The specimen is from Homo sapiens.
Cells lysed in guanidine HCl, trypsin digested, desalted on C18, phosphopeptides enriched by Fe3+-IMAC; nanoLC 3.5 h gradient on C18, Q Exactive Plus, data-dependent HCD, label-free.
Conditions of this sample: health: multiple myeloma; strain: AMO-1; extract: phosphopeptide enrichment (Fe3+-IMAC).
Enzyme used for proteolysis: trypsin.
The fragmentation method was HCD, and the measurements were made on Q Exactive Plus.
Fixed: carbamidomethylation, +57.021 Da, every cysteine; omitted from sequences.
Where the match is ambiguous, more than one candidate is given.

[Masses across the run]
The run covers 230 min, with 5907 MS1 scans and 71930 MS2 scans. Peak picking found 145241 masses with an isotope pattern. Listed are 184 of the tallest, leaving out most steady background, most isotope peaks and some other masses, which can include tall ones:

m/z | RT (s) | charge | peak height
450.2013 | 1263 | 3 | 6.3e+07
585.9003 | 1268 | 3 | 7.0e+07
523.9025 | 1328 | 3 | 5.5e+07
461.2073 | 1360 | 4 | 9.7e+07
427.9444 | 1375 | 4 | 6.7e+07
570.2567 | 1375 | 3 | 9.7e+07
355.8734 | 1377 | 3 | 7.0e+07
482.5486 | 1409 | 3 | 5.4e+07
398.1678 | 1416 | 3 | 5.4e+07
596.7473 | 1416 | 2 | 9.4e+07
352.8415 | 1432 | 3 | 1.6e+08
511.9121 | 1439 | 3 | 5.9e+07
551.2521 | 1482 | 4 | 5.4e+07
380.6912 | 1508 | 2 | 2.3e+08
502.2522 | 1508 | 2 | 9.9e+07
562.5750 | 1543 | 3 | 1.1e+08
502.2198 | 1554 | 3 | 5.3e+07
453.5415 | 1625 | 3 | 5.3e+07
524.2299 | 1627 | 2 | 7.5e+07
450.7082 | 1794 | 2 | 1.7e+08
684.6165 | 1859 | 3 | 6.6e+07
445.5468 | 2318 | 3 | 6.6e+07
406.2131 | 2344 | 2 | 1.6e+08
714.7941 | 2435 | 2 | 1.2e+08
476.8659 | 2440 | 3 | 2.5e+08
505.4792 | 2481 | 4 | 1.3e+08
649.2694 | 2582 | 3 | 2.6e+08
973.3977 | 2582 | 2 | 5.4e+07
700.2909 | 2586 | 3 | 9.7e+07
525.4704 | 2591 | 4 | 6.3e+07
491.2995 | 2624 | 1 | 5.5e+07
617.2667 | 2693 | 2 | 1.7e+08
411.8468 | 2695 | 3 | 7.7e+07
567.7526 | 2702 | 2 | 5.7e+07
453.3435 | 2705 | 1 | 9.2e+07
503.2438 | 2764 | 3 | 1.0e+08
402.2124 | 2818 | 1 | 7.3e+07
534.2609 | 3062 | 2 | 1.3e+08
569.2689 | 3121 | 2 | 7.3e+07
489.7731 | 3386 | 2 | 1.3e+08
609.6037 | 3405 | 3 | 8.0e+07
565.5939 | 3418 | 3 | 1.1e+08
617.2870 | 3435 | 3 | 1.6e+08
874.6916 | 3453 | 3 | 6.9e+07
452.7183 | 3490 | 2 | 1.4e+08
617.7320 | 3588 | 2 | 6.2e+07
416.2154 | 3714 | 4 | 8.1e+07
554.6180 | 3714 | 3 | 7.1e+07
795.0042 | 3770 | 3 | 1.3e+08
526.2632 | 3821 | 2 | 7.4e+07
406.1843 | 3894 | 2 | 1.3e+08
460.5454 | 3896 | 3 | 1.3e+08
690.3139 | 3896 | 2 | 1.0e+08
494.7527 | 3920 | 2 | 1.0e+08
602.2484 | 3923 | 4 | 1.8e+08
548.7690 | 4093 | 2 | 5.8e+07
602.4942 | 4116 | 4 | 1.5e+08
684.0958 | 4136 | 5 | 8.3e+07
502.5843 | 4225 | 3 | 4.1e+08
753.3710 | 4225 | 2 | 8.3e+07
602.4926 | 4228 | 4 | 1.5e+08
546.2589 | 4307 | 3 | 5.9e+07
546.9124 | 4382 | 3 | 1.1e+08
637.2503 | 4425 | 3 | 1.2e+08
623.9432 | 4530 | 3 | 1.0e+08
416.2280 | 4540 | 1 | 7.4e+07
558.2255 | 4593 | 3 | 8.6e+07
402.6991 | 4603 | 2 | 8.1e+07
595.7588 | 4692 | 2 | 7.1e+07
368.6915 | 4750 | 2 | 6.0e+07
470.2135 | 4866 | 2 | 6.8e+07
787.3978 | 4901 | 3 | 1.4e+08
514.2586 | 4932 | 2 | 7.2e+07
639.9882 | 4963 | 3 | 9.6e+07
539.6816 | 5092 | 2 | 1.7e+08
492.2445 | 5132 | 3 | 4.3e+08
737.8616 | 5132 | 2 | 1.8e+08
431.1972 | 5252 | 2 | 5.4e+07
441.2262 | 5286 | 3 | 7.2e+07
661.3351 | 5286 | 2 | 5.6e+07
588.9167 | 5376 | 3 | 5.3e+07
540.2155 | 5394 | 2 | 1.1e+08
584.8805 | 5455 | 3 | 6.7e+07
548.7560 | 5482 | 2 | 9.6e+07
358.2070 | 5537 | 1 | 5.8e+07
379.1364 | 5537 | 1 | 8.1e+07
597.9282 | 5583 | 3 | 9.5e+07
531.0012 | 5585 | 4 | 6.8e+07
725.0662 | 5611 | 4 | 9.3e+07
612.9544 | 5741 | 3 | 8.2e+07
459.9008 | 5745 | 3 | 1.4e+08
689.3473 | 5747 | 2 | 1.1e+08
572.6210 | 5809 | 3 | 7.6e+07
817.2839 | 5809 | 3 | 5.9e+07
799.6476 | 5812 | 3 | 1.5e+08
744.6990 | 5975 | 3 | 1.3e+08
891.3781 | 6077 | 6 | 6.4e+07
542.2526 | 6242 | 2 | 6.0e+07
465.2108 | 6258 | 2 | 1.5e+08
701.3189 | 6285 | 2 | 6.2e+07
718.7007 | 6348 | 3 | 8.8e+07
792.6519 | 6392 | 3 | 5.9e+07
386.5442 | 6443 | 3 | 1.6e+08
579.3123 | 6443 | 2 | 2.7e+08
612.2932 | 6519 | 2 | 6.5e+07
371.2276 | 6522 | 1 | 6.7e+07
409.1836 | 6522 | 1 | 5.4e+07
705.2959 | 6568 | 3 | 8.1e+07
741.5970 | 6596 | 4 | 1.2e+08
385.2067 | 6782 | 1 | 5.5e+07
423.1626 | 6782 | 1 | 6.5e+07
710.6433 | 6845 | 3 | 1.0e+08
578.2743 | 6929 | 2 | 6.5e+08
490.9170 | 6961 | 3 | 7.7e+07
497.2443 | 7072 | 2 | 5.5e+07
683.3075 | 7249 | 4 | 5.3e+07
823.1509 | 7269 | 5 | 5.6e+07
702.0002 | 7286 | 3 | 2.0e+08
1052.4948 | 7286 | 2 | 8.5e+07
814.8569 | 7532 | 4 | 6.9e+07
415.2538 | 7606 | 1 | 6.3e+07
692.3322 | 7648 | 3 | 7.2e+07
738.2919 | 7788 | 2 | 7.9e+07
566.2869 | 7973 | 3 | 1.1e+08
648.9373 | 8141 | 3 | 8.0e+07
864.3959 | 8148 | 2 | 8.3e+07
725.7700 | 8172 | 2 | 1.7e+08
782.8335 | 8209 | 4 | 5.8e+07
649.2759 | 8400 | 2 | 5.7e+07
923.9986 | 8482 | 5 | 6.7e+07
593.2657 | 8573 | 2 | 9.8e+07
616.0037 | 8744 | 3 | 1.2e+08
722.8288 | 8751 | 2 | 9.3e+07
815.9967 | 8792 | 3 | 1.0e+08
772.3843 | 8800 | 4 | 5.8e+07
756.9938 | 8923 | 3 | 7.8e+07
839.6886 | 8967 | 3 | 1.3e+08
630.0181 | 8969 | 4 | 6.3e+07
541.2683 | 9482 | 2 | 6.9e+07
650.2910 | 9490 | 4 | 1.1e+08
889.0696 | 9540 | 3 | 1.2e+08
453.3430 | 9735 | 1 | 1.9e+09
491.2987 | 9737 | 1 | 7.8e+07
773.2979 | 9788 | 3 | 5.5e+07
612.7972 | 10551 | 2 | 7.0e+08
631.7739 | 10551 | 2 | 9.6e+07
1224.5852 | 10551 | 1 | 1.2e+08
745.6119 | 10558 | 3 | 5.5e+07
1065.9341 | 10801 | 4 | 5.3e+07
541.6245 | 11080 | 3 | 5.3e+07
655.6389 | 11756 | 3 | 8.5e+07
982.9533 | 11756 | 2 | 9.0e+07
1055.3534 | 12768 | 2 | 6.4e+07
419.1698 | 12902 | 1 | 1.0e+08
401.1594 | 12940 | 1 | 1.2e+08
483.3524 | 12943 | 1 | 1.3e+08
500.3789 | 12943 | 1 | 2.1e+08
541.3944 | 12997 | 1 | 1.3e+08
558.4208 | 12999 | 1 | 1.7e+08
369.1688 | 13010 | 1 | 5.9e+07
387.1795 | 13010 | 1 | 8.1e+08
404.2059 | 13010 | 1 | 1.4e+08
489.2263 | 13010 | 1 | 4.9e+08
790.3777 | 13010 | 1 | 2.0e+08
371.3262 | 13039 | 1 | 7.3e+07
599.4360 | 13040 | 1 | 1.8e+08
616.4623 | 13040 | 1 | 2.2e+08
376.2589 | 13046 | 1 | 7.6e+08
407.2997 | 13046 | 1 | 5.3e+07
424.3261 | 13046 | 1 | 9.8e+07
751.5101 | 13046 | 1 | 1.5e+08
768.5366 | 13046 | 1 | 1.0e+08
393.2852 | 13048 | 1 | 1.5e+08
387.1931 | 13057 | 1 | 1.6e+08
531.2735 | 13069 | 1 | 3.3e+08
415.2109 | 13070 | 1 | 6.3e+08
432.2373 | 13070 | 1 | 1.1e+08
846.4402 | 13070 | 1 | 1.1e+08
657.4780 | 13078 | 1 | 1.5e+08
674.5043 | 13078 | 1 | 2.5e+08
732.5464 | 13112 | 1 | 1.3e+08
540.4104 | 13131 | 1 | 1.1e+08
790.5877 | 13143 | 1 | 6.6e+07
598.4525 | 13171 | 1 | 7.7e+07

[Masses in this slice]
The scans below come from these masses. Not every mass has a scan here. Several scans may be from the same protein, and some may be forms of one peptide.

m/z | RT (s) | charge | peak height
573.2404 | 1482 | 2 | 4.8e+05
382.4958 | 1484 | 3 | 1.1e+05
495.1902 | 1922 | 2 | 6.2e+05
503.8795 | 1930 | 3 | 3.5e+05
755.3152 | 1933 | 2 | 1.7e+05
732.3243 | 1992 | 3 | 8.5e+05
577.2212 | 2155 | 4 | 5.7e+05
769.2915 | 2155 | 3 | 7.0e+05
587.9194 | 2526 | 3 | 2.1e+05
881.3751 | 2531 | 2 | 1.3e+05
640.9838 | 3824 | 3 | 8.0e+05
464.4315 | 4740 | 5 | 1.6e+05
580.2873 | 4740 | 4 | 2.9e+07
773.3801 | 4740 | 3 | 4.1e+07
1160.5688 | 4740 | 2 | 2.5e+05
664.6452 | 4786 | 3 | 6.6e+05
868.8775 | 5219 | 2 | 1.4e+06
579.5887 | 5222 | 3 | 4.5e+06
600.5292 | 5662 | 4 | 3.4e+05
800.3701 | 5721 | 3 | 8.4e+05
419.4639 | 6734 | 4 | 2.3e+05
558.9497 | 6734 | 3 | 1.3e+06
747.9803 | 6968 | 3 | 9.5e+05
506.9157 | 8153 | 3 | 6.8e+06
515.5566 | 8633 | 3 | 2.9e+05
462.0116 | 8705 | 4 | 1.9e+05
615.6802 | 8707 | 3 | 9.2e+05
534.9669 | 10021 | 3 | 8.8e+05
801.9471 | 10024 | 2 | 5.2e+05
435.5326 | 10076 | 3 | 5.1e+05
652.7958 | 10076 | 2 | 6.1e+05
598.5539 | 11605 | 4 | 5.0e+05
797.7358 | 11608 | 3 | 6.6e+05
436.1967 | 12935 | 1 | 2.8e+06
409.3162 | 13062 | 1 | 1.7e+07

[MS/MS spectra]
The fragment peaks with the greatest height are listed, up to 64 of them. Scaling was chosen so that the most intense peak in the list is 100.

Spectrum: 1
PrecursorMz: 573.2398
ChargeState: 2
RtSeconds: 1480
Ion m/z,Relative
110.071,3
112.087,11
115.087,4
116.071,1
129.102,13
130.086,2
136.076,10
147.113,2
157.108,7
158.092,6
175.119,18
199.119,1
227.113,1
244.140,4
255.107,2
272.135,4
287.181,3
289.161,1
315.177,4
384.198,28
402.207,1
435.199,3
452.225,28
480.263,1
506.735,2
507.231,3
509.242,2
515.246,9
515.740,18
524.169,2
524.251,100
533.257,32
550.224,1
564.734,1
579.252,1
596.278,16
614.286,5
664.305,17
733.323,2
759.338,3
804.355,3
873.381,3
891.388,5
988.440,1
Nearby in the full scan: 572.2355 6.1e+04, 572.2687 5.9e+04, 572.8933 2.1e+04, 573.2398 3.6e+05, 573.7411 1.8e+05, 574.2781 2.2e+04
Plausible peptides:
1. RSAS[+79.9663]PDYNR, near certain, 99%
Source protein: E3 ubiquitin-protein ligase TRIP12 (TRIP12, Q14669)
Explained peaks: 112.087 (imm R-NH3), 136.076 (imm Y), 157.108 (y1-H2O), 158.092 (y1-NH3), 175.119 (y1), 227.113 (b2-NH3), 244.140 (b2), 272.135 (y2-NH3), 287.181 (a3), 289.161 (y2), 315.177 (b3), 384.198 (b4-H3PO4), 435.199 (y3-NH3), 452.225 (y3), 524.251 (precursor-H3PO4++), 550.224 (y4-NH3), 596.278 (b6-H3PO4), 664.305 (y5), 733.323 (y6-H3PO4), 759.338 (b7-H3PO4), 804.355 (y7-H3PO4), 873.381 (b8-H3PO4), 891.388 (y8-H3PO4)

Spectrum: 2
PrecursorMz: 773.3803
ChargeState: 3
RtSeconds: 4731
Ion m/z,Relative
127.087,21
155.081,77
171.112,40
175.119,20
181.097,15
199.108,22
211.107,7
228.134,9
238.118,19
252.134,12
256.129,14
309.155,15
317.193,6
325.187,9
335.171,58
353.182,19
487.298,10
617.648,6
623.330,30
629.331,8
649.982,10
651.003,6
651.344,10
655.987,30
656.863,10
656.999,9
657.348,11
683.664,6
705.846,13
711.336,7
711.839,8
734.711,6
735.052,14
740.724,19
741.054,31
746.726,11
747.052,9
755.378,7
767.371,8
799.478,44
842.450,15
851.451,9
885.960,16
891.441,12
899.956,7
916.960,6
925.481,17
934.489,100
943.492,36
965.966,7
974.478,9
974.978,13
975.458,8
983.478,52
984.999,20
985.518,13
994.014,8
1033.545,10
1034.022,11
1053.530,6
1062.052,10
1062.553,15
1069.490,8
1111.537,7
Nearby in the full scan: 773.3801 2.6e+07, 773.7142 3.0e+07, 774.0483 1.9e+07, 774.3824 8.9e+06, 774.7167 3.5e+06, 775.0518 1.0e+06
Plausible peptides:
1. PGPTPSGTNVGSSGRS[+79.9663]PSKAVAAR, very likely, 85%
2. PGPTPSGTNVGS[+79.9663]SGRSPSKAVAAR, long shot, 5%
3. PGPTPSGTNVGSS[+79.9663]GRSPSKAVAAR, long shot, 5%
The site of the modification is ambiguous.
Source protein: Protein transport protein Sec61 subunit beta (SEC61B, P60468)
Explained peaks (top candidate): 127.087 (a2), 155.081 (b2), 171.112 (AV internal), 175.119 (y1), 181.097 (PT-H2O internal), 199.108 (PT internal), 238.118 (GPT-H2O internal), 252.134 (b3), 256.129 (GPT internal), 317.193 (y3), 325.187 (a4), 335.171 (b4-H2O), 353.182 (b4), 487.298 (y5), 656.863 (y14-H3PO4++), 705.846 (y14++), 711.336 (b16-H3PO4++), 711.839 (b16-H3PO4++ iso1), 740.724 (precursor-H3PO4+++), 741.054 (precursor-H3PO4+++ iso1), 755.378 (y15++), 767.371 (precursor-H2O+++), 799.478 (y8), 842.450 (y18-H3PO4++), 885.960 (y19-H3PO4++), 891.441 (y18++), 934.489 (y20-H3PO4++), 974.478 (y20-H2O++), 974.978 (y20-H2O++ iso1), 983.478 (y20++), 1033.545 (y22-H3PO4++), 1062.052 (y23-H3PO4++), 1062.553 (y23-H3PO4++ iso1)

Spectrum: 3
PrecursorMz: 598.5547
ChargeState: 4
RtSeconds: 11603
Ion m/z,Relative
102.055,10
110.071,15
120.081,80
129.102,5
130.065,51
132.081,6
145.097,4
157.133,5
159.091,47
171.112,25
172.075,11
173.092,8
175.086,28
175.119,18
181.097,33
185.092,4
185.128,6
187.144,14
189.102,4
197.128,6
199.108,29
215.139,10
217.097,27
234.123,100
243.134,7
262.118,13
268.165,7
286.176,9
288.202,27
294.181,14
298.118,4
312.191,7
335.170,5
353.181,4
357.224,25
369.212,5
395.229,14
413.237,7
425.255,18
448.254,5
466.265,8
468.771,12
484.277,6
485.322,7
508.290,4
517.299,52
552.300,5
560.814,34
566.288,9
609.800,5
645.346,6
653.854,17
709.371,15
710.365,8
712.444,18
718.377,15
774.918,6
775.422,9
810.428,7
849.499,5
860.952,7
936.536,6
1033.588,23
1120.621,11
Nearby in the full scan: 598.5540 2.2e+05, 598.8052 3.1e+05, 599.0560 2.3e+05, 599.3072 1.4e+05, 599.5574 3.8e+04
Plausible peptides:
1. NFPTITALEWSPSHNLKS[+79.9663]LR, near certain, 99%
Source protein: WD repeat-containing protein 11 (WDR11, Q9BZH6)
Explained peaks: 102.055 (imm E), 110.071 (imm H), 120.081 (imm F), 145.097 (TA-CO internal), 157.133 (AL-CO internal), 159.091 (imm W), 171.112 (PT-CO internal), 173.092 (TA internal), 175.119 (y1), 181.097 (PT-H2O internal), 185.092 (SP internal), 185.128 (AL internal), 187.144 (TI-CO internal), 197.128 (TI-H2O internal), 199.108 (PT internal), 215.139 (TI internal), 234.123 (a2), 243.134 (LE internal), 262.118 (b2), 268.165 (ITA-H2O internal), 286.176 (ITA internal), 288.202 (y2), 294.181 (PTI-H2O internal), 312.191 (PTI internal), 357.224 (y3-H3PO4), 413.237 (PTIT internal), 425.255 (y7-H3PO4++), 468.771 (y8-H3PO4++), 484.277 (PTITA internal), 485.322 (y4-H3PO4), 517.299 (y9-H3PO4++), 560.814 (y10-H3PO4++), 566.288 (y9++), 609.800 (y10++), 653.854 (y11-H3PO4++), 712.444 (y6-H3PO4), 718.377 (y12-H3PO4++), 774.918 (y13-H3PO4++), 775.422 (y13-H3PO4++ iso1), 810.428 (y6), 849.499 (y7-H3PO4), 860.952 (y15-H3PO4++), 936.536 (y8-H3PO4), 1033.588 (y9-H3PO4), 1120.621 (y10-H3PO4)

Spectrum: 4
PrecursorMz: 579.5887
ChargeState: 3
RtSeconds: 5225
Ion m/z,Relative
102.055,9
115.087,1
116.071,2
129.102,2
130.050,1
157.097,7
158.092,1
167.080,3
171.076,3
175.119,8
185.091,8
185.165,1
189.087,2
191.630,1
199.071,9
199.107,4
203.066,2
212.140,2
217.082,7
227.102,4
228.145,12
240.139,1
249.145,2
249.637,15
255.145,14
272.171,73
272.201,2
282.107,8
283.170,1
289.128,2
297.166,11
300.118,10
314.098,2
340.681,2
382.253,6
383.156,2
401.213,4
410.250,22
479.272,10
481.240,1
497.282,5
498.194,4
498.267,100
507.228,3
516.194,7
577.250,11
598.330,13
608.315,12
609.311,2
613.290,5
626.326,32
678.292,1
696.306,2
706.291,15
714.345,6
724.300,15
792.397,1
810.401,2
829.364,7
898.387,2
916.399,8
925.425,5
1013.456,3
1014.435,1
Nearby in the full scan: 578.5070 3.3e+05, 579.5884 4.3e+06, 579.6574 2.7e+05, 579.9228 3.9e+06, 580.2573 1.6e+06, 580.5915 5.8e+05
Plausible peptides:
1. RAS[+79.9663]ISEPSDTDPEPR, near certain, 99%
Source protein: Serine/threonine-protein kinase 11-interacting protein (STK11IP, Q8N1F8)
Explained peaks: 102.055 (imm E), 157.097 (PS-CO internal), 158.092 (y1-NH3), 167.080 (PS-H2O internal), 175.119 (y1), 185.091 (PS internal), 189.087 (SE-CO internal), 199.071 (SE-H2O internal), 199.107 (EP-CO internal), 203.066 (SD internal), 217.082 (SE internal), 227.102 (EP internal), 228.145 (b2), 249.145 (b5-H3PO4++), 249.637 (y4++), 255.145 (y2-NH3), 272.171 (y2), 282.107 (PSD-H2O internal), 289.128 (b5-H2O++), 297.166 (b3-H3PO4), 300.118 (PSD internal), 401.213 (y3), 410.250 (b4-H3PO4), 481.240 (y4-NH3), 497.282 (b5-H3PO4), 498.267 (y4), 507.228 (y9++), 516.194 (PSDTD internal), 577.250 (b5-H2O), 613.290 (y5), 626.326 (b6-H3PO4), 696.306 (a6), 706.291 (b6-H2O), 714.345 (y6), 724.300 (b6), 810.401 (b8-H3PO4), 829.364 (y7), 898.387 (y8-H2O), 916.399 (y8), 1013.456 (y9)

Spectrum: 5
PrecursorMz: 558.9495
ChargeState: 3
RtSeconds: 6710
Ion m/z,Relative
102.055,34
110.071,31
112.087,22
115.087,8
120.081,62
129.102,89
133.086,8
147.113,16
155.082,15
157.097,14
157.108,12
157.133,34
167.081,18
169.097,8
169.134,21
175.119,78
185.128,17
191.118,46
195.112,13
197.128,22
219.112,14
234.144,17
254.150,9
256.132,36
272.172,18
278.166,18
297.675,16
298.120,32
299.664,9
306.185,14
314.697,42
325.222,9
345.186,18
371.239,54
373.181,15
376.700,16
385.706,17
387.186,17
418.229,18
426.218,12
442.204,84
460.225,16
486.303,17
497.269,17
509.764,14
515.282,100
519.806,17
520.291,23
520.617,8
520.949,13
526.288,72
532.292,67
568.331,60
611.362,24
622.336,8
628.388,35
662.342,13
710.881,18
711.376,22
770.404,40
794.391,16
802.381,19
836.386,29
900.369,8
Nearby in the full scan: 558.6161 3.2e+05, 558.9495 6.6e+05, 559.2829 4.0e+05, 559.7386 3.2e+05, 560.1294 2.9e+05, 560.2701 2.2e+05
Plausible peptides:
1. RSES[+79.9663]PPAELPSLRR, near certain, 98%
Source protein: E3 ubiquitin-protein ligase TRIP12 (TRIP12, Q14669)
Explained peaks: 102.055 (imm E), 112.087 (imm R-NH3), 157.108 (y1-H2O), 175.119 (y1), 306.185 (y5-NH3++), 314.697 (y5++), 345.186 (a3), 371.239 (y6++), 373.181 (b3), 442.204 (b4-H3PO4), 519.806 (y9++), 526.288 (precursor-H3PO4+++), 568.331 (y10++), 611.362 (y5-NH3), 628.388 (y5), 710.881 (y13-H3PO4++), 711.376 (y13-H3PO4++ iso1), 836.386 (b8-H3PO4)

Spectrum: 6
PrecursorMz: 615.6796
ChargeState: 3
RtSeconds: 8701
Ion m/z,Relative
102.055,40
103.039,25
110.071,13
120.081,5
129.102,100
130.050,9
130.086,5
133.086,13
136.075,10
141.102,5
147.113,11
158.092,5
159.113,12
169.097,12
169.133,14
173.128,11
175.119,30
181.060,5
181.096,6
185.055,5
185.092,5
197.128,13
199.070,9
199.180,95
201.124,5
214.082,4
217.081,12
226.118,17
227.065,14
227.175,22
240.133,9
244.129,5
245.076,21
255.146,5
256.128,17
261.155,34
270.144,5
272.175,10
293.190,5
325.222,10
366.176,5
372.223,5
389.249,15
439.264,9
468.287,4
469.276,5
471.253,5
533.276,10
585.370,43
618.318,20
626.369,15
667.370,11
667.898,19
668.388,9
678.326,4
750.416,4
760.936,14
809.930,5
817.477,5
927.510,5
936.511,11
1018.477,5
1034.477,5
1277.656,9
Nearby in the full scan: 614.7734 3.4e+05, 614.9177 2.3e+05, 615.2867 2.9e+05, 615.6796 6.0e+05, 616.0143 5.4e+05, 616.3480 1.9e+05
Plausible peptides:
1. IISVT[+79.9663]PVKNIDPVKNK, very likely, 95%
Source protein: Sister chromatid cohesion protein PDS5 homolog A (PDS5A, Q29RF7)
Explained peaks: 129.102 (y1-H2O), 130.086 (y1-NH3), 147.113 (y1), 199.180 (a2), 227.175 (b2), 244.129 (y2-NH3), 261.155 (y2), 293.190 (y5++), 325.222 (PVK internal), 372.223 (y3-NH3), 389.249 (y3), 439.264 (PVKN internal), 471.253 (KNID internal), 585.370 (y5), 626.369 (y11++), 667.898 (y12-H3PO4++), 760.936 (y14-H3PO4++), 809.930 (y14++), 817.477 (y15-H3PO4++)

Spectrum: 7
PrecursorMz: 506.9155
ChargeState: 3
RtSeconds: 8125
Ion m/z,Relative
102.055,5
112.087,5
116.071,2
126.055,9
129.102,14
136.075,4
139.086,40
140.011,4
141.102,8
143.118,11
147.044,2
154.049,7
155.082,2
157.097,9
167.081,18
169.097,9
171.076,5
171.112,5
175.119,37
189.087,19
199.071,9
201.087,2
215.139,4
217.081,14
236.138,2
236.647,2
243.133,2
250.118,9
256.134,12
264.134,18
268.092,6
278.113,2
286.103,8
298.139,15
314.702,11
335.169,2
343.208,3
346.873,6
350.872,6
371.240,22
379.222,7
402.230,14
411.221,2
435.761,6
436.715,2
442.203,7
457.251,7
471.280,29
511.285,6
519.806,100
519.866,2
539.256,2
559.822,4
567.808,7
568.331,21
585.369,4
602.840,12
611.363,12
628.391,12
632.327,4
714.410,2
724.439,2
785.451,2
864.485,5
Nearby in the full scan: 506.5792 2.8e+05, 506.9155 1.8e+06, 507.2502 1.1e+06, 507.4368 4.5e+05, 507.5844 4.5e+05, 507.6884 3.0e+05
Compared with scan 5, this peptide measures about 156.10 Da lighter. Recurring here: scan 5's y1, y5, y5++, y6++, y9++ and y10++. Shifted by that mass: scan 5's b3 to 217.081 (b2 here).
Plausible peptides:
1. SES[+79.9663]PPAELPSLRR, near certain, 99%
Source protein: E3 ubiquitin-protein ligase TRIP12 (TRIP12, Q14669)
Explained peaks: 102.055 (imm E), 112.087 (imm R-NH3), 141.102 (PA-CO internal), 169.097 (PA internal), 175.119 (y1), 189.087 (a2), 199.071 (b2-H2O), 201.087 (AE internal), 215.139 (EL-CO internal), 217.081 (b2), 243.133 (EL internal), 286.103 (b3-H3PO4), 298.139 (PAE internal), 314.702 (y5++), 371.240 (y6++), 379.222 (y10+++), 411.221 (PAEL internal), 435.761 (y7++), 471.280 (y8++), 519.806 (y9++), 559.822 (y10-NH3++), 568.331 (y10++), 602.840 (y11-H3PO4++), 611.363 (y5-NH3), 628.391 (y5), 724.439 (y6-NH3)

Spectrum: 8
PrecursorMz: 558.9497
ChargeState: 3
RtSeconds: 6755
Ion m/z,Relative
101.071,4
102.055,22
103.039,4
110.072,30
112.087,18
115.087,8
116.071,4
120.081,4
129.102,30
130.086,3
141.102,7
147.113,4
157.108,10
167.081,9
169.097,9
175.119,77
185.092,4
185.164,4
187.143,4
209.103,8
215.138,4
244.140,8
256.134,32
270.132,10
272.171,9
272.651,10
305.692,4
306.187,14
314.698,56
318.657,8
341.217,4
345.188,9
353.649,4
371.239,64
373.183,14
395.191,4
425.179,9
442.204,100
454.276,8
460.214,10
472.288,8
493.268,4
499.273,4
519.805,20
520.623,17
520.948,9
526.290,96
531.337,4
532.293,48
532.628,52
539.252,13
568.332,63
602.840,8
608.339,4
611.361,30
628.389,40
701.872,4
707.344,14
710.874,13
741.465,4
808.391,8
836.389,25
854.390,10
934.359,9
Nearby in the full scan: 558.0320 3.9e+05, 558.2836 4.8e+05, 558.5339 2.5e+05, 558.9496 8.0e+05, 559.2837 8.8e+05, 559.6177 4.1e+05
The same precursor as scan 5. Shared peaks include that scan's b3, y1, y5, y5++, y6++, y9++ and y10++.
Plausible peptides:
1. RSES[+79.9663]PPAELPSLRR, near certain, 99%
Source protein: E3 ubiquitin-protein ligase TRIP12 (TRIP12, Q14669)
Explained peaks: 102.055 (imm E), 112.087 (imm R-NH3), 141.102 (PA-CO internal), 157.108 (y1-H2O), 167.081 (PS-H2O internal), 169.097 (PA internal), 175.119 (y1), 185.092 (PS internal), 244.140 (b2), 270.132 (b5-H3PO4++), 305.692 (y5-H2O++), 306.187 (y5-NH3++), 314.698 (y5++), 318.657 (b6-H3PO4++), 345.188 (a3), 371.239 (y6++), 373.183 (b3), 395.191 (PPAE internal), 442.204 (b4-H3PO4), 454.276 (PSLR internal), 519.805 (y9++), 526.290 (precursor-H3PO4+++), 531.337 (y4), 539.252 (b5-H3PO4), 568.332 (y10++), 602.840 (y11-H3PO4++), 611.361 (y5-NH3), 628.389 (y5), 701.872 (b13-H3PO4++), 707.344 (b7-H3PO4), 710.874 (y13-H3PO4++), 836.389 (b8-H3PO4), 934.359 (b8)

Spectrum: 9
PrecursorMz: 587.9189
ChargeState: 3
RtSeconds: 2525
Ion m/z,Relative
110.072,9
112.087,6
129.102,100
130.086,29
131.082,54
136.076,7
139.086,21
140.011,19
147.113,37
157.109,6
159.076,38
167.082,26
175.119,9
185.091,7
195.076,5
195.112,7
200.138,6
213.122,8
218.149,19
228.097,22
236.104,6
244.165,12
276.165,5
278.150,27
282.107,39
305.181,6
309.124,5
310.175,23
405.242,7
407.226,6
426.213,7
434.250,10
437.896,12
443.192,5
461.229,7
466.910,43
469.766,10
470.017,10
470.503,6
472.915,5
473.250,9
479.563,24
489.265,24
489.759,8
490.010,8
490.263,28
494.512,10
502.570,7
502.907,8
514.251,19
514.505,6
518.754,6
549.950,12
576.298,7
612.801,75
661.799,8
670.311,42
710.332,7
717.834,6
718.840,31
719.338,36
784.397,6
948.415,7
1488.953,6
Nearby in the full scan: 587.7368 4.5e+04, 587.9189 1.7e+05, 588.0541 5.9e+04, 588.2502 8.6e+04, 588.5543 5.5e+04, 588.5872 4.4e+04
Plausible peptides:
1. SAS[+79.9663]PDYNRTNSPSSAK, very likely, 95%
Source protein: E3 ubiquitin-protein ligase TRIP12 (TRIP12, Q14669)
Explained peaks: 112.087 (imm R-NH3), 129.102 (y1-H2O), 130.086 (y1-NH3), 131.082 (a2), 136.076 (imm Y), 147.113 (y1), 159.076 (b2), 200.138 (y2-H2O), 218.149 (y2), 228.097 (b3-H3PO4), 305.181 (y3), 479.563 (y13+++), 489.265 (y5), 576.298 (y6), 612.801 (y11++), 661.799 (y12-NH3++), 670.311 (y12++), 710.332 (y13-NH3++), 718.840 (y13++), 719.338 (y13++ iso1)

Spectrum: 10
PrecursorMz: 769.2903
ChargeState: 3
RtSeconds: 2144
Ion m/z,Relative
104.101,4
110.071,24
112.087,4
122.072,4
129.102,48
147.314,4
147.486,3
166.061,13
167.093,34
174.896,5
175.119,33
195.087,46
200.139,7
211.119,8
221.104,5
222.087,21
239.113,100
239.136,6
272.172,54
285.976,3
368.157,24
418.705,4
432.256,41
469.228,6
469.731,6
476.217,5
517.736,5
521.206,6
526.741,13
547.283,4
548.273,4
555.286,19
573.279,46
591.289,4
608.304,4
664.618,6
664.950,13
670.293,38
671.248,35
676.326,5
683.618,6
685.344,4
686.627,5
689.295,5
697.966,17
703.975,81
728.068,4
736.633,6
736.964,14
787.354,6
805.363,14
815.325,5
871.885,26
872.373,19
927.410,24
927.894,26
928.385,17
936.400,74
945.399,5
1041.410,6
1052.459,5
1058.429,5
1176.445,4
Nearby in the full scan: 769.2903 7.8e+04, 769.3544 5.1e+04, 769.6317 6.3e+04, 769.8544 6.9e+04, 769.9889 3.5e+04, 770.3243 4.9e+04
Plausible peptides:
1. THELRQGDDS[+79.9663]S[+79.9663]DEEDKER, near certain, 99%
Source protein: Syntaxin-4 (STX4, Q12846)
Explained peaks: 110.071 (imm H), 112.087 (imm R-NH3), 175.119 (y1), 211.119 (a2), 221.104 (b2-H2O), 239.113 (b2), 368.157 (b3), 432.256 (y3), 469.228 (b8++), 469.731 (b8++ iso1), 517.736 (b9-H2O++), 526.741 (b9++), 547.283 (y4), 676.326 (y5), 736.633 (precursor-H3PO4+++), 736.964 (precursor-H3PO4+++ iso1), 787.354 (y6-H2O), 805.363 (y6)

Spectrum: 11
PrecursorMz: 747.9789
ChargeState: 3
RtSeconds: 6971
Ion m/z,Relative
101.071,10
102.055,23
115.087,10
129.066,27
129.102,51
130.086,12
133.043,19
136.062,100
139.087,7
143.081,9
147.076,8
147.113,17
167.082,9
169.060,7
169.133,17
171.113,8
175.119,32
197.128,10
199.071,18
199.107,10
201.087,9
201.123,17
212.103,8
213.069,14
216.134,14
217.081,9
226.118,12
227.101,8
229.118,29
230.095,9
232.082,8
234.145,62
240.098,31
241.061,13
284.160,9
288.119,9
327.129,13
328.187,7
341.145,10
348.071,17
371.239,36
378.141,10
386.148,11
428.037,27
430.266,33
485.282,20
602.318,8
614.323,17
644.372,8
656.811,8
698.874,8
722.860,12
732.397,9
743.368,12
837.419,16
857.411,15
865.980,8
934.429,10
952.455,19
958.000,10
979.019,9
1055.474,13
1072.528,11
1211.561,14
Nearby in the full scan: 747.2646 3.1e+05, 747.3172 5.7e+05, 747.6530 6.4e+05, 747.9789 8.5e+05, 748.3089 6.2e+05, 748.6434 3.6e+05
Plausible peptides:
1. EQSSEAAETGVS[+79.9663]ENEENPVR, very likely, 90%
Source protein: Sister chromatid cohesion protein PDS5 homolog A (PDS5A, Q29RF7)
Explained peaks: 101.071 (imm Q), 102.055 (a1), 175.119 (y1), 240.098 (b2-H2O), 288.119 (SEA internal), 327.129 (b3-H2O), 341.145 (ENP internal), 371.239 (y3), 485.282 (y4), 614.323 (y5), 656.811 (y12-H3PO4++), 743.368 (y6), 857.411 (y7), 1055.474 (y9-H3PO4), 1211.561 (y11-H3PO4)

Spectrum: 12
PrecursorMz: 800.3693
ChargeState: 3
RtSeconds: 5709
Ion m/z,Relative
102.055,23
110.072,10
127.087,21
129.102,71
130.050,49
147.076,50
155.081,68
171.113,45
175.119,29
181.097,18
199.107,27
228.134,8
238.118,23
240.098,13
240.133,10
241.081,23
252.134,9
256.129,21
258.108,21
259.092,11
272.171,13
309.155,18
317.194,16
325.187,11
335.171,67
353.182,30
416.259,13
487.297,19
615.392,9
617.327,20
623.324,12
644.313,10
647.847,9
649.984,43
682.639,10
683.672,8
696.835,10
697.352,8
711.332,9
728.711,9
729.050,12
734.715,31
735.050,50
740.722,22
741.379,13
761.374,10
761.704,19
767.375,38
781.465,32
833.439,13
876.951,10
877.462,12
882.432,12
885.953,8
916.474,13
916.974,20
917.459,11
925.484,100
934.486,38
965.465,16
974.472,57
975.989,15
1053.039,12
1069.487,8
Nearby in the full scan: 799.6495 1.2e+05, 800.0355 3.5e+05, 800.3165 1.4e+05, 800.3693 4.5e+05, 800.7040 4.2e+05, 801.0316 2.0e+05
Plausible peptides:
1. PGPTPSGTNVGSSGRS[+79.9663]PS[+79.9663]KAVAAR at M+1, likely, 70%
2. PGPTPSGTNVGS[+79.9663]SGRSPS[+79.9663]KAVAAR at M+1, long shot, 10%
3. PGPTPSGTNVGSS[+79.9663]GRSPS[+79.9663]KAVAAR at M+1, long shot, 10%
The site of the modification is ambiguous.
Source protein: Protein transport protein Sec61 subunit beta (SEC61B, P60468)
Explained peaks (top candidate): 127.087 (a2), 155.081 (b2), 175.119 (y1), 238.118 (GPT-H2O internal), 252.134 (b3), 256.129 (GPT internal), 317.194 (y3), 325.187 (a4), 335.171 (b4-H2O), 353.182 (b4), 416.259 (y4), 487.297 (y5), 615.392 (y6), 696.835 (y14-H3PO4++), 767.375 (precursor-H3PO4+++), 781.465 (y8-H3PO4), 882.432 (y18-H3PO4++), 965.465 (b11), 974.472 (y20-H3PO4++)

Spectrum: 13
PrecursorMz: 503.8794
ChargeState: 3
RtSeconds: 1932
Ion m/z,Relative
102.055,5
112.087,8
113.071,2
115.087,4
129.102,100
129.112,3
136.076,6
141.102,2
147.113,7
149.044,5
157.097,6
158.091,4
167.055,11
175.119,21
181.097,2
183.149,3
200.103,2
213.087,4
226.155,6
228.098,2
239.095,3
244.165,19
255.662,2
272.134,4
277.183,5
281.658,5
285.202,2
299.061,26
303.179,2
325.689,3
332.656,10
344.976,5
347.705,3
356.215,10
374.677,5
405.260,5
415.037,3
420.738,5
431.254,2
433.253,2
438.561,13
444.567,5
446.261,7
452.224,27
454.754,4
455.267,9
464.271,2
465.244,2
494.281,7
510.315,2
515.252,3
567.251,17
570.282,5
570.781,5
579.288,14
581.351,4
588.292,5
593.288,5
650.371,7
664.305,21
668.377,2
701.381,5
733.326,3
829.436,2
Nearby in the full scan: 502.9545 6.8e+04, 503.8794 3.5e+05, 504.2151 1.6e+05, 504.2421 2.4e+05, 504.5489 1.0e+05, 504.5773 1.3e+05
Compared with scan 1, this peptide measures about 364.15 Da heavier. The peaks in common include scan 1's y1, y3 and y5.
Plausible peptides:
1. GVKRS[+79.9663]AS[+79.9663]PDYNR, near certain, 99%
Source protein: E3 ubiquitin-protein ligase TRIP12 (TRIP12, Q14669)
Explained peaks: 112.087 (imm R-NH3), 129.102 (a2), 129.112 (imm R), 136.076 (imm Y), 157.097 (b2), 158.091 (y1-NH3), 175.119 (y1), 213.087 (PD internal), 255.662 (b5-H3PO4++), 272.134 (y2-NH3), 285.202 (KR internal), 332.656 (y5++), 374.677 (b7-H3PO4++), 452.224 (y3), 510.315 (b5-H3PO4), 567.251 (y4), 581.351 (b6-H3PO4), 664.305 (y5), 733.326 (y6-H3PO4)

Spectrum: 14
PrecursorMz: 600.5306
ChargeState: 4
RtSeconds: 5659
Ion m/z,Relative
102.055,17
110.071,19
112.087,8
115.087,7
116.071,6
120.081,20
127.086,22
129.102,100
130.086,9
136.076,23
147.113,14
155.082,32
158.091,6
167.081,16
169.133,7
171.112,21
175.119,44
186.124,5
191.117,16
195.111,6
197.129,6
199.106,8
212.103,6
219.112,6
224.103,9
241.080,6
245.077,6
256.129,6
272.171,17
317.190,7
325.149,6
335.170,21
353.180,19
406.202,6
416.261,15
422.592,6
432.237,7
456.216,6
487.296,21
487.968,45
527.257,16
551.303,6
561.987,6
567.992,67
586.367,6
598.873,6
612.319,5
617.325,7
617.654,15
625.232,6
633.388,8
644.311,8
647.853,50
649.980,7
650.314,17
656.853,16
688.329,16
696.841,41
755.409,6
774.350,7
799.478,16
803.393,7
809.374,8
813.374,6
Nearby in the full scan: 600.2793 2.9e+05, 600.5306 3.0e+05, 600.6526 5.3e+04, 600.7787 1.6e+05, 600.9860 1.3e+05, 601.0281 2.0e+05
Plausible peptides:
1. PGPTPSGTNVGS[+79.9663]SGRS[+79.9663]PSKAVAAR at M+1, toss-up, 50%
2. PGPTPSGTNVGSS[+79.9663]GRS[+79.9663]PSKAVAAR at M+1, long shot, 25%
3. PGPTPSGTNVGS[+79.9663]S[+79.9663]GRSPSKAVAAR at M+1, long shot, 10%
The site of the modification is ambiguous.
Source protein: Protein transport protein Sec61 subunit beta (SEC61B, P60468)
Explained peaks (top candidate): 112.087 (imm R-NH3), 127.086 (a2), 155.082 (b2), 158.091 (y1-NH3), 175.119 (y1), 256.129 (GPT internal), 317.190 (y3), 335.170 (b4-H2O), 353.180 (b4), 416.261 (y4), 487.296 (y5), 696.841 (y14-H3PO4++), 799.478 (y8), 803.393 (y16-H3PO4++), 809.374 (b9)

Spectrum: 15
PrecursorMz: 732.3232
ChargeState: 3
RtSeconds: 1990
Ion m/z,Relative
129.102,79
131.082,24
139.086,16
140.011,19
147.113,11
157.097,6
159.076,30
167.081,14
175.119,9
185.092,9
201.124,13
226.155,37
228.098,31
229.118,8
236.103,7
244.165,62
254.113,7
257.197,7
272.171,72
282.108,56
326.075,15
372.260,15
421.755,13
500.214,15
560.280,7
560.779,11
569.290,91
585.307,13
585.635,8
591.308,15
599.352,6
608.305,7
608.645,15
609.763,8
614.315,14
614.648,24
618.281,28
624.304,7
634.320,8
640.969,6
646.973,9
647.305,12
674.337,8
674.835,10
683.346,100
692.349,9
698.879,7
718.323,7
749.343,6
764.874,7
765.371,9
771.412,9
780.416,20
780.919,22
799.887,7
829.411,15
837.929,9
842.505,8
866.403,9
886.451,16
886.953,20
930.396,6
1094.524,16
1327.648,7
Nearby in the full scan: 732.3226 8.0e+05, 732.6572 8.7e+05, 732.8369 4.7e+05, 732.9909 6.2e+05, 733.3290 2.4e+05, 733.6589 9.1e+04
Against scan 9, the neutral mass is about 433.21 Da heavier. Recurring here: scan 9's b2 and y1. Moved by the same mass, divided by the ion's charge: that scan's y11++ to 829.411 (y14++ here).
Plausible peptides:
1. SAS[+79.9663]PDYNRTNS[+79.9663]PSSAKKPK, likely, 80%
2. SAS[+79.9663]PDYNRT[+79.9663]NSPSSAKKPK, long shot, 15%
The site of the modification is ambiguous.
Source protein: E3 ubiquitin-protein ligase TRIP12 (TRIP12, Q14669)
Explained peaks (top candidate): 129.102 (y1-H2O), 131.082 (a2), 147.113 (y1), 159.076 (b2), 226.155 (y2-H2O), 228.098 (b3-H3PO4), 244.165 (y2), 326.075 (b3), 372.260 (y3), 421.755 (y8++), 599.352 (PSSAKK internal), 698.879 (y13-H3PO4++), 780.416 (y14-H3PO4++), 780.919 (y14-H3PO4++ iso1), 829.411 (y14++), 837.929 (y15-H3PO4++), 842.505 (y8), 886.451 (y16-H3PO4++), 886.953 (y16-H3PO4++ iso1)

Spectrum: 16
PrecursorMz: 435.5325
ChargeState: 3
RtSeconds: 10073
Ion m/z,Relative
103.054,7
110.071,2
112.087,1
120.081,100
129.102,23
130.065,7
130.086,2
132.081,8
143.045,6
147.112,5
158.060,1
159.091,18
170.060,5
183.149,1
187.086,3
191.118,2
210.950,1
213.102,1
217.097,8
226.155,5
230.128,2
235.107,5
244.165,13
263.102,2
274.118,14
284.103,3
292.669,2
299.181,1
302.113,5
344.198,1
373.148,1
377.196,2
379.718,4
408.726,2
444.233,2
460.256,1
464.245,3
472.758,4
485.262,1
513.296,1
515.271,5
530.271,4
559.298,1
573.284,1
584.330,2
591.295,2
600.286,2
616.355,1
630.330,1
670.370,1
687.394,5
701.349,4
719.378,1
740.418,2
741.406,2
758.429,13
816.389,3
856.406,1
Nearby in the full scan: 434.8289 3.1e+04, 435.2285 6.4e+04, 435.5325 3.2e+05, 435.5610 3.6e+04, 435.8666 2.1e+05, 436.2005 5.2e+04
Plausible peptides:
1. FDWAARFS[+79.9663]PK, near certain, 99%
Source protein: E3 ubiquitin-protein ligase TRIP12 (TRIP12, Q14669)
Explained peaks: 112.087 (imm R-NH3), 120.081 (imm F), 129.102 (y1-H2O), 130.086 (y1-NH3), 147.112 (y1), 159.091 (imm W), 226.155 (y2-H2O), 235.107 (a2), 244.165 (y2), 263.102 (b2), 274.118 (DW-CO internal), 299.181 (AAR internal), 302.113 (DW internal), 344.198 (y6-H3PO4++), 373.148 (DWA internal), 379.718 (y7-H3PO4++), 460.256 (y4-H3PO4), 472.758 (y8-H3PO4++), 485.262 (WAAR internal), 530.271 (y9-H3PO4++), 616.355 (y5-H3PO4), 687.394 (y6-H3PO4), 758.429 (y7-H3PO4), 856.406 (y7)

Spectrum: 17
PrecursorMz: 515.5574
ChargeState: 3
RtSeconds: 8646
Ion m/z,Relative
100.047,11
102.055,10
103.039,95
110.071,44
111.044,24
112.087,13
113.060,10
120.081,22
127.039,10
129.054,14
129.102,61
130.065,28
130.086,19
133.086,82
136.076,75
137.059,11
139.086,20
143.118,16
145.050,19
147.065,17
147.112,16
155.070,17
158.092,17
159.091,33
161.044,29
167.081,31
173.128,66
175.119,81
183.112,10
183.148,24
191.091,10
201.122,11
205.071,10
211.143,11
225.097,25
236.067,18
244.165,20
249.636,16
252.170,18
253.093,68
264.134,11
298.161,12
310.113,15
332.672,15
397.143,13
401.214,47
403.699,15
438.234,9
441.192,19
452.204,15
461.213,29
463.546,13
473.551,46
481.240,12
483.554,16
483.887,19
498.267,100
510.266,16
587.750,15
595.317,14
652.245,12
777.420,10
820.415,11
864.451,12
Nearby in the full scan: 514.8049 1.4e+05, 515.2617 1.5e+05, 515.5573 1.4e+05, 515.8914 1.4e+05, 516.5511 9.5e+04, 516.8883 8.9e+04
Plausible peptides:
1. DHGSWSLS[+79.9663]PPPER, very likely, 95%
Source protein: Serine/threonine-protein kinase 11-interacting protein (STK11IP, Q8N1F8)
Explained peaks: 102.055 (imm E), 110.071 (imm H), 112.087 (imm R-NH3), 158.092 (y1-NH3), 159.091 (imm W), 175.119 (y1), 225.097 (a2), 249.636 (y4++), 253.093 (b2), 298.161 (y5++), 310.113 (b3), 332.672 (y6-H3PO4++), 397.143 (b4), 401.214 (y3), 481.240 (y4-NH3), 498.267 (y4), 595.317 (y5), 652.245 (b6-H2O), 777.420 (y7-H3PO4), 864.451 (y8-H3PO4)

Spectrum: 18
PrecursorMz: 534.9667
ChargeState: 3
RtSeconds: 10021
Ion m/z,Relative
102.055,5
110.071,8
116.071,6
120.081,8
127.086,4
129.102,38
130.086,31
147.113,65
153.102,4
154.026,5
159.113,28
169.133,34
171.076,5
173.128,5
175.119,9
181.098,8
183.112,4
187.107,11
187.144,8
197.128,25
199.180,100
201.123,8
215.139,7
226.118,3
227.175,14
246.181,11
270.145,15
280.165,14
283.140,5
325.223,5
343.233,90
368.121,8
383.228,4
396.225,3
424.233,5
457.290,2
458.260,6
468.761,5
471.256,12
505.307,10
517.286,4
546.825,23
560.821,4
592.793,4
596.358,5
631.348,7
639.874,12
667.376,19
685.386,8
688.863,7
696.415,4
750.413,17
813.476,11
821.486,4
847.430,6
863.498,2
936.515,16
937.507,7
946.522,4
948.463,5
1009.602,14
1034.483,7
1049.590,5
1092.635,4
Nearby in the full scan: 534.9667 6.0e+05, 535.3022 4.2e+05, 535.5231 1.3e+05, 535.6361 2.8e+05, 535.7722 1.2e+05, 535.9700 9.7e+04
Against scan 6, the neutral mass is about 242.14 Da lighter. The peaks in common include scan 6's b2 and y1. Moved by the same mass, divided by the ion's charge: scan 6's y5 to 343.233 (y3 here), y11++ to 505.307 (y9++ here), y14++ to 688.863 (y12++ here).
Plausible peptides:
1. IISVT[+79.9663]PVKNIDPVK, near certain, 99%
Source protein: Sister chromatid cohesion protein PDS5 homolog A (PDS5A, Q29RF7)
Explained peaks: 129.102 (y1-H2O), 130.086 (y1-NH3), 147.113 (y1), 159.113 (SV-CO internal), 169.133 (PV-CO internal), 173.128 (IS-CO internal), 183.112 (IS-H2O internal), 187.107 (SV internal), 197.128 (PV internal), 199.180 (a2), 201.123 (IS internal), 227.175 (b2), 246.181 (y2), 325.223 (y3-H2O), 343.233 (y3), 368.121 (SVT[+79.9663] internal), 458.260 (y4), 471.256 (KNID internal), 505.307 (y9++), 546.825 (y10-H3PO4++), 596.358 (y11-H3PO4++), 639.874 (y12-H3PO4++), 667.376 (y6-H2O), 685.386 (y6), 688.863 (y12++), 696.415 (y13-H3PO4++), 813.476 (y7), 1009.602 (y9), 1092.635 (y10-H3PO4)

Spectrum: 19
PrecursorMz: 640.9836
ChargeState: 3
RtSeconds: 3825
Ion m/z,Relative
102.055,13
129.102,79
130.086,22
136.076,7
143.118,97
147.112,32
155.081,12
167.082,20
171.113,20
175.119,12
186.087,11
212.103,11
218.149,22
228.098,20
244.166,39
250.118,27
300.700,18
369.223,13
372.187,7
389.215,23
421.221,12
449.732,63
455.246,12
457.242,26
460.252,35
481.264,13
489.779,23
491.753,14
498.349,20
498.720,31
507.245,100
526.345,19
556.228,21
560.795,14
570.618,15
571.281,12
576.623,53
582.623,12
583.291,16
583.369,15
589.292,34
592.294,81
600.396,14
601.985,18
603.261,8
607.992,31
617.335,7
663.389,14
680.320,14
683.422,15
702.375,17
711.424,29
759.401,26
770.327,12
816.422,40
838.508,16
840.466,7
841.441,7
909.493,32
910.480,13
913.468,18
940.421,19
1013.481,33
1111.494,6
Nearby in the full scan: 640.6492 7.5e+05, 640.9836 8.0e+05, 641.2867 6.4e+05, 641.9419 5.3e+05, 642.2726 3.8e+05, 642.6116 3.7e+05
Plausible peptides:
1. KRAAVGQES[+79.9663]PGGLEAGNAK at M+1, near certain, 99%
Source protein: Sister chromatid cohesion protein PDS5 homolog A (PDS5A, Q29RF7)
Explained peaks: 102.055 (imm E), 129.102 (y1-H2O), 130.086 (y1-NH3), 147.112 (y1), 212.103 (PGG internal), 218.149 (y2), 372.187 (y4-NH3), 389.215 (y4), 455.246 (b9-H3PO4++), 457.242 (y10++), 460.252 (y5), 491.753 (y11-H3PO4++), 498.349 (a5), 526.345 (b5), 560.795 (b12-H3PO4++), 571.281 (y6-H2O), 583.369 (b6), 589.292 (y6), 607.992 (precursor-H3PO4+++), 617.335 (b13-H3PO4++), 702.375 (y7), 711.424 (b7), 759.401 (y8), 816.422 (y9), 840.466 (b8), 909.493 (b9-H3PO4), 913.468 (y10)

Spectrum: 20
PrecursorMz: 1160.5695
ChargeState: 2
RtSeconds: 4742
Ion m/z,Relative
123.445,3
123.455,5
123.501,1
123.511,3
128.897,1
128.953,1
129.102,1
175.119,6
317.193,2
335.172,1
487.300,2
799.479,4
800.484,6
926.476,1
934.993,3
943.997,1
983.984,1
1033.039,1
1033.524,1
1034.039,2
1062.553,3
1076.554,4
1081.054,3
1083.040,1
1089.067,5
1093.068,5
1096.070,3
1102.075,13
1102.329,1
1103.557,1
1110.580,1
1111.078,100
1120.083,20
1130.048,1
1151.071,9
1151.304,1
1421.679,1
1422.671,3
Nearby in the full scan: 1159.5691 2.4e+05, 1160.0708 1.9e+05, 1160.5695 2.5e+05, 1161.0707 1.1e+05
Plausible peptides:
1. PGPTPSGTNVGSSGRS[+79.9663]PSKAVAAR at M+2, long shot, 25%
2. PGPT[+79.9663]PSGTNVGSSGRSPSKAVAAR at M+2, long shot, 20%
3. PGPTPS[+79.9663]GTNVGSSGRSPSKAVAAR at M+2, long shot, 5%
The site of the modification is ambiguous.
Source protein: Protein transport protein Sec61 subunit beta (SEC61B, P60468), if the peptide is right
Explained peaks (top candidate): 175.119 (y1), 317.193 (y3), 335.172 (b4-H2O), 487.300 (y5), 799.479 (y8), 800.484 (y8 iso1), 1033.524 (y22-H3PO4++), 1110.580 (precursor-H3PO4++), 1111.078 (precursor-H3PO4++ iso1), 1151.071 (precursor-NH3++), 1421.679 (b16-H3PO4), 1422.671 (b16-H3PO4 iso1)

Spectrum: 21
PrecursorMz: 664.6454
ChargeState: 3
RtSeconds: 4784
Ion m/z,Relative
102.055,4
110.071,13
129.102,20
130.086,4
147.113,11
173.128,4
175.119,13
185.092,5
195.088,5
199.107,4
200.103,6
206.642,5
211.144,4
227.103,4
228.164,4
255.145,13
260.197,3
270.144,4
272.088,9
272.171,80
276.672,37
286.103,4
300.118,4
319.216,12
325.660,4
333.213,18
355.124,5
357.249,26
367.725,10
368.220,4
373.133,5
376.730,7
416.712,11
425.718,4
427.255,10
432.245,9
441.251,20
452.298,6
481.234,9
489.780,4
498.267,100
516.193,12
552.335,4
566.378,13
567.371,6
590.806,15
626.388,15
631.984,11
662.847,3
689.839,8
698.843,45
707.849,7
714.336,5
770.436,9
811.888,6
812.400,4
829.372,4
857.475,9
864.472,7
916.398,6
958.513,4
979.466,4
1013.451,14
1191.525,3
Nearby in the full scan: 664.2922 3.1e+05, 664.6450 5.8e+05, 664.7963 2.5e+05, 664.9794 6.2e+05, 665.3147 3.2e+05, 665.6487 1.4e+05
Relative to scan 4, the neutral mass is about 255.17 Da heavier. Shared peaks include scan 4's y1, y2, y4, y6, y7, y8 and y9. Shifted by that mass: scan 4's b6 to 979.466 (b8 here).
Plausible peptides:
1. VRRAS[+79.9663]ISEPSDTDPEPR, near certain, 99%
Source protein: Serine/threonine-protein kinase 11-interacting protein (STK11IP, Q8N1F8)
Explained peaks: 102.055 (imm E), 175.119 (y1), 185.092 (PS internal), 199.107 (EP-CO internal), 206.642 (b3++), 227.103 (EP internal), 255.145 (y2-NH3), 272.171 (y2), 276.672 (b5-H3PO4++), 300.118 (PSD internal), 325.660 (b5++), 333.213 (b6-H3PO4++), 376.730 (b7-H3PO4++), 416.712 (b7-H2O++), 425.718 (b7++), 441.251 (b8-H3PO4++), 489.780 (b9-H3PO4++), 498.267 (y4), 516.193 (PSDTD internal), 552.335 (b5-H3PO4), 590.806 (b11-H3PO4++), 631.984 (precursor-H3PO4+++), 698.843 (b13-H3PO4++), 714.336 (y6), 811.888 (b15-H3PO4++), 829.372 (y7), 916.398 (y8), 979.466 (b8), 1013.451 (y9)

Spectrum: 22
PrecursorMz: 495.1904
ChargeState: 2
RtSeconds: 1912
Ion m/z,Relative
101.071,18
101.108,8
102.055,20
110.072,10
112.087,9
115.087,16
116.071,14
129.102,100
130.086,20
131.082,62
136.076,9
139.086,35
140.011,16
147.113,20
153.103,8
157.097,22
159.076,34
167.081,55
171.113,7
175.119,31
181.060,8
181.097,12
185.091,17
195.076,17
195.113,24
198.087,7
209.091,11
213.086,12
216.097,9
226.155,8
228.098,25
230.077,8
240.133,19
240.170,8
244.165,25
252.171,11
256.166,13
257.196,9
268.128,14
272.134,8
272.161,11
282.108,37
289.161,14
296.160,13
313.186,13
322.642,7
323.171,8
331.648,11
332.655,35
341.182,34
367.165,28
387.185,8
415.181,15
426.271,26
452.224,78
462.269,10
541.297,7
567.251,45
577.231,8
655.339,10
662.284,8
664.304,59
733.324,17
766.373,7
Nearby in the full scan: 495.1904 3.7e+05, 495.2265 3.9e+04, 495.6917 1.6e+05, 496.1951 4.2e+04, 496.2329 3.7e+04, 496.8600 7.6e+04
Against scan 1, this peptide measures about 156.10 Da lighter. The peaks in common include that scan's y1, y2, y3 and y5. Moved by the same mass: that scan's b3 to 159.076 (b2 here).
Plausible peptides:
1. SAS[+79.9663]PDYNR, near certain, 99%
Source protein: E3 ubiquitin-protein ligase TRIP12 (TRIP12, Q14669)
Explained peaks: 112.087 (imm R-NH3), 131.082 (a2), 136.076 (imm Y), 159.076 (b2), 175.119 (y1), 228.098 (b3-H3PO4), 272.134 (y2-NH3), 289.161 (y2), 332.655 (y5++), 367.165 (y6-H3PO4++), 452.224 (y3), 567.251 (y4), 664.304 (y5), 733.324 (y6-H3PO4)

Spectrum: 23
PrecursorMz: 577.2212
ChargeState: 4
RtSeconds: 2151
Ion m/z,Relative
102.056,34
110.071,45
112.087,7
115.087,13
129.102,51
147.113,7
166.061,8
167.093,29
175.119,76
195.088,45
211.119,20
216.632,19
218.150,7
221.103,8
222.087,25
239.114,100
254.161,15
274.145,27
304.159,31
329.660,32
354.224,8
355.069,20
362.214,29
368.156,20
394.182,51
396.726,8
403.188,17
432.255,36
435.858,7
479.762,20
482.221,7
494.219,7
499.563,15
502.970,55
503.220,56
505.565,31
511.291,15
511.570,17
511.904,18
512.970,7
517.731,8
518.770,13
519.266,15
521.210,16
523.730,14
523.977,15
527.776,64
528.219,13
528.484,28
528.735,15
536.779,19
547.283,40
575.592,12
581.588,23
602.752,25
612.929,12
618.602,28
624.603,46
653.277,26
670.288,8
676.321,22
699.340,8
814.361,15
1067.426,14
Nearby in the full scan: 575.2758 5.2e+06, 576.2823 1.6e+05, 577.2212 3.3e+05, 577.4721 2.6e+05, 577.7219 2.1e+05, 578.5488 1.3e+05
The same neutral mass as scan 10, at another charge and at about the same time. Recurring here: scan 10's b2, b3, y1, y3, y4 and y5.
Plausible peptides:
1. THELRQGDDS[+79.9663]S[+79.9663]DEEDKER, very likely, 90%
Source protein: Syntaxin-4 (STX4, Q12846)
Explained peaks: 102.056 (imm E), 110.071 (imm H), 112.087 (imm R-NH3), 175.119 (y1), 211.119 (a2), 216.632 (y3++), 221.103 (b2-H2O), 239.114 (b2), 274.145 (y4++), 304.159 (y2), 329.660 (y5-H2O++), 368.156 (b3), 394.182 (y6-H2O++), 403.188 (y6++), 432.255 (y3), 517.731 (b9-H2O++), 547.283 (y4), 676.321 (y5)

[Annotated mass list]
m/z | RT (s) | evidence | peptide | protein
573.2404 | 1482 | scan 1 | RSAS[+79.9663]PDYNR | TRIP12
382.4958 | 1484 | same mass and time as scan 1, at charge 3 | RSAS[+79.9663]PDYNR | TRIP12
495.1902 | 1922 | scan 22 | SAS[+79.9663]PDYNR | TRIP12
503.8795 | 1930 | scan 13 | GVKRS[+79.9663]AS[+79.9663]PDYNR | TRIP12
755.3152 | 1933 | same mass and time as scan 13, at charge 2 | GVKRS[+79.9663]AS[+79.9663]PDYNR | TRIP12
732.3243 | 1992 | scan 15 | SAS[+79.9663]PDYNRTNS[+79.9663]PSSAKKPK (site uncertain) | TRIP12
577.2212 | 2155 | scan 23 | THELRQGDDS[+79.9663]S[+79.9663]DEEDKER | STX4
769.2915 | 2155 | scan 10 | THELRQGDDS[+79.9663]S[+79.9663]DEEDKER | STX4
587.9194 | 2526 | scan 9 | SAS[+79.9663]PDYNRTNSPSSAK | TRIP12
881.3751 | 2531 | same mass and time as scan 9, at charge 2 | SAS[+79.9663]PDYNRTNSPSSAK | TRIP12
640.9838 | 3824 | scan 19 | KRAAVGQES[+79.9663]PGGLEAGNAK at M+1 | PDS5A
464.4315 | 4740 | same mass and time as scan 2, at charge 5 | PGPTPSGTNVGSSGRS[+79.9663]PSKAVAAR (site uncertain) | SEC61B
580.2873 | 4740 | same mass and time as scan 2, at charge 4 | PGPTPSGTNVGSSGRS[+79.9663]PSKAVAAR (site uncertain) | SEC61B
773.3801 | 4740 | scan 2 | PGPTPSGTNVGSSGRS[+79.9663]PSKAVAAR (site uncertain) | SEC61B
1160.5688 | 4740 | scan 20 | PGPTPSGTNVGSSGRS[+79.9663]PSKAVAAR at M+2 (only a guess) | SEC61B, if the peptide is right
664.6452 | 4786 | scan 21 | VRRAS[+79.9663]ISEPSDTDPEPR | STK11IP
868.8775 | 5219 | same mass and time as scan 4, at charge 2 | RAS[+79.9663]ISEPSDTDPEPR | STK11IP
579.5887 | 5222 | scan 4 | RAS[+79.9663]ISEPSDTDPEPR | STK11IP
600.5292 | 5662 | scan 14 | PGPTPSGTNVGS[+79.9663]SGRS[+79.9663]PSKAVAAR at M+1 (site uncertain) | SEC61B
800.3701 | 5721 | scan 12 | PGPTPSGTNVGSSGRS[+79.9663]PS[+79.9663]KAVAAR at M+1 (site uncertain) | SEC61B
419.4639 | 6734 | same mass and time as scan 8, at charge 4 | RSES[+79.9663]PPAELPSLRR | TRIP12
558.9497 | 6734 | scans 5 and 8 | RSES[+79.9663]PPAELPSLRR | TRIP12
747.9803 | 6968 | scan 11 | EQSSEAAETGVS[+79.9663]ENEENPVR | PDS5A
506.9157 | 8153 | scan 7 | SES[+79.9663]PPAELPSLRR | TRIP12
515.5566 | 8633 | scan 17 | DHGSWSLS[+79.9663]PPPER | STK11IP
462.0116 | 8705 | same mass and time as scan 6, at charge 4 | IISVT[+79.9663]PVKNIDPVKNK | PDS5A
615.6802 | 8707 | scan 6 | IISVT[+79.9663]PVKNIDPVKNK | PDS5A
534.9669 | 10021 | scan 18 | IISVT[+79.9663]PVKNIDPVK | PDS5A
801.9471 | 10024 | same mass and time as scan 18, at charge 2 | IISVT[+79.9663]PVKNIDPVK | PDS5A
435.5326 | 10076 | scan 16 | FDWAARFS[+79.9663]PK | TRIP12
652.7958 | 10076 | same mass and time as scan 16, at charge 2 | FDWAARFS[+79.9663]PK | TRIP12
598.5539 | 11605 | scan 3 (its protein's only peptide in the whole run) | NFPTITALEWSPSHNLKS[+79.9663]LR | WDR11 (rests on one peptide)
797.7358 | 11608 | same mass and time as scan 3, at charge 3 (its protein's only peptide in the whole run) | NFPTITALEWSPSHNLKS[+79.9663]LR | WDR11 (rests on one peptide)
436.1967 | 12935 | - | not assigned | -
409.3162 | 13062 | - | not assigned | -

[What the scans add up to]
- Scans 1, 5, 7, 8, 9, 13, 15, 16 and 22: 8 peptides of E3 ubiquitin-protein ligase TRIP12 (TRIP12, Q14669). These scans cover residues 71-93, 260-269 and 309-322 of its 1992 residues.
- Scans 4, 17 and 21: 3 peptides of Serine/threonine-protein kinase 11-interacting protein (STK11IP, Q8N1F8). These scans cover residues 383-399 and 770-782 of its 1088 residues.
- Scans 6, 11, 18 and 19: 4 peptides of Sister chromatid cohesion protein PDS5 homolog A (PDS5A, Q29RF7). These scans cover residues 1184-1219 and 1297-1315 of its 1337 residues.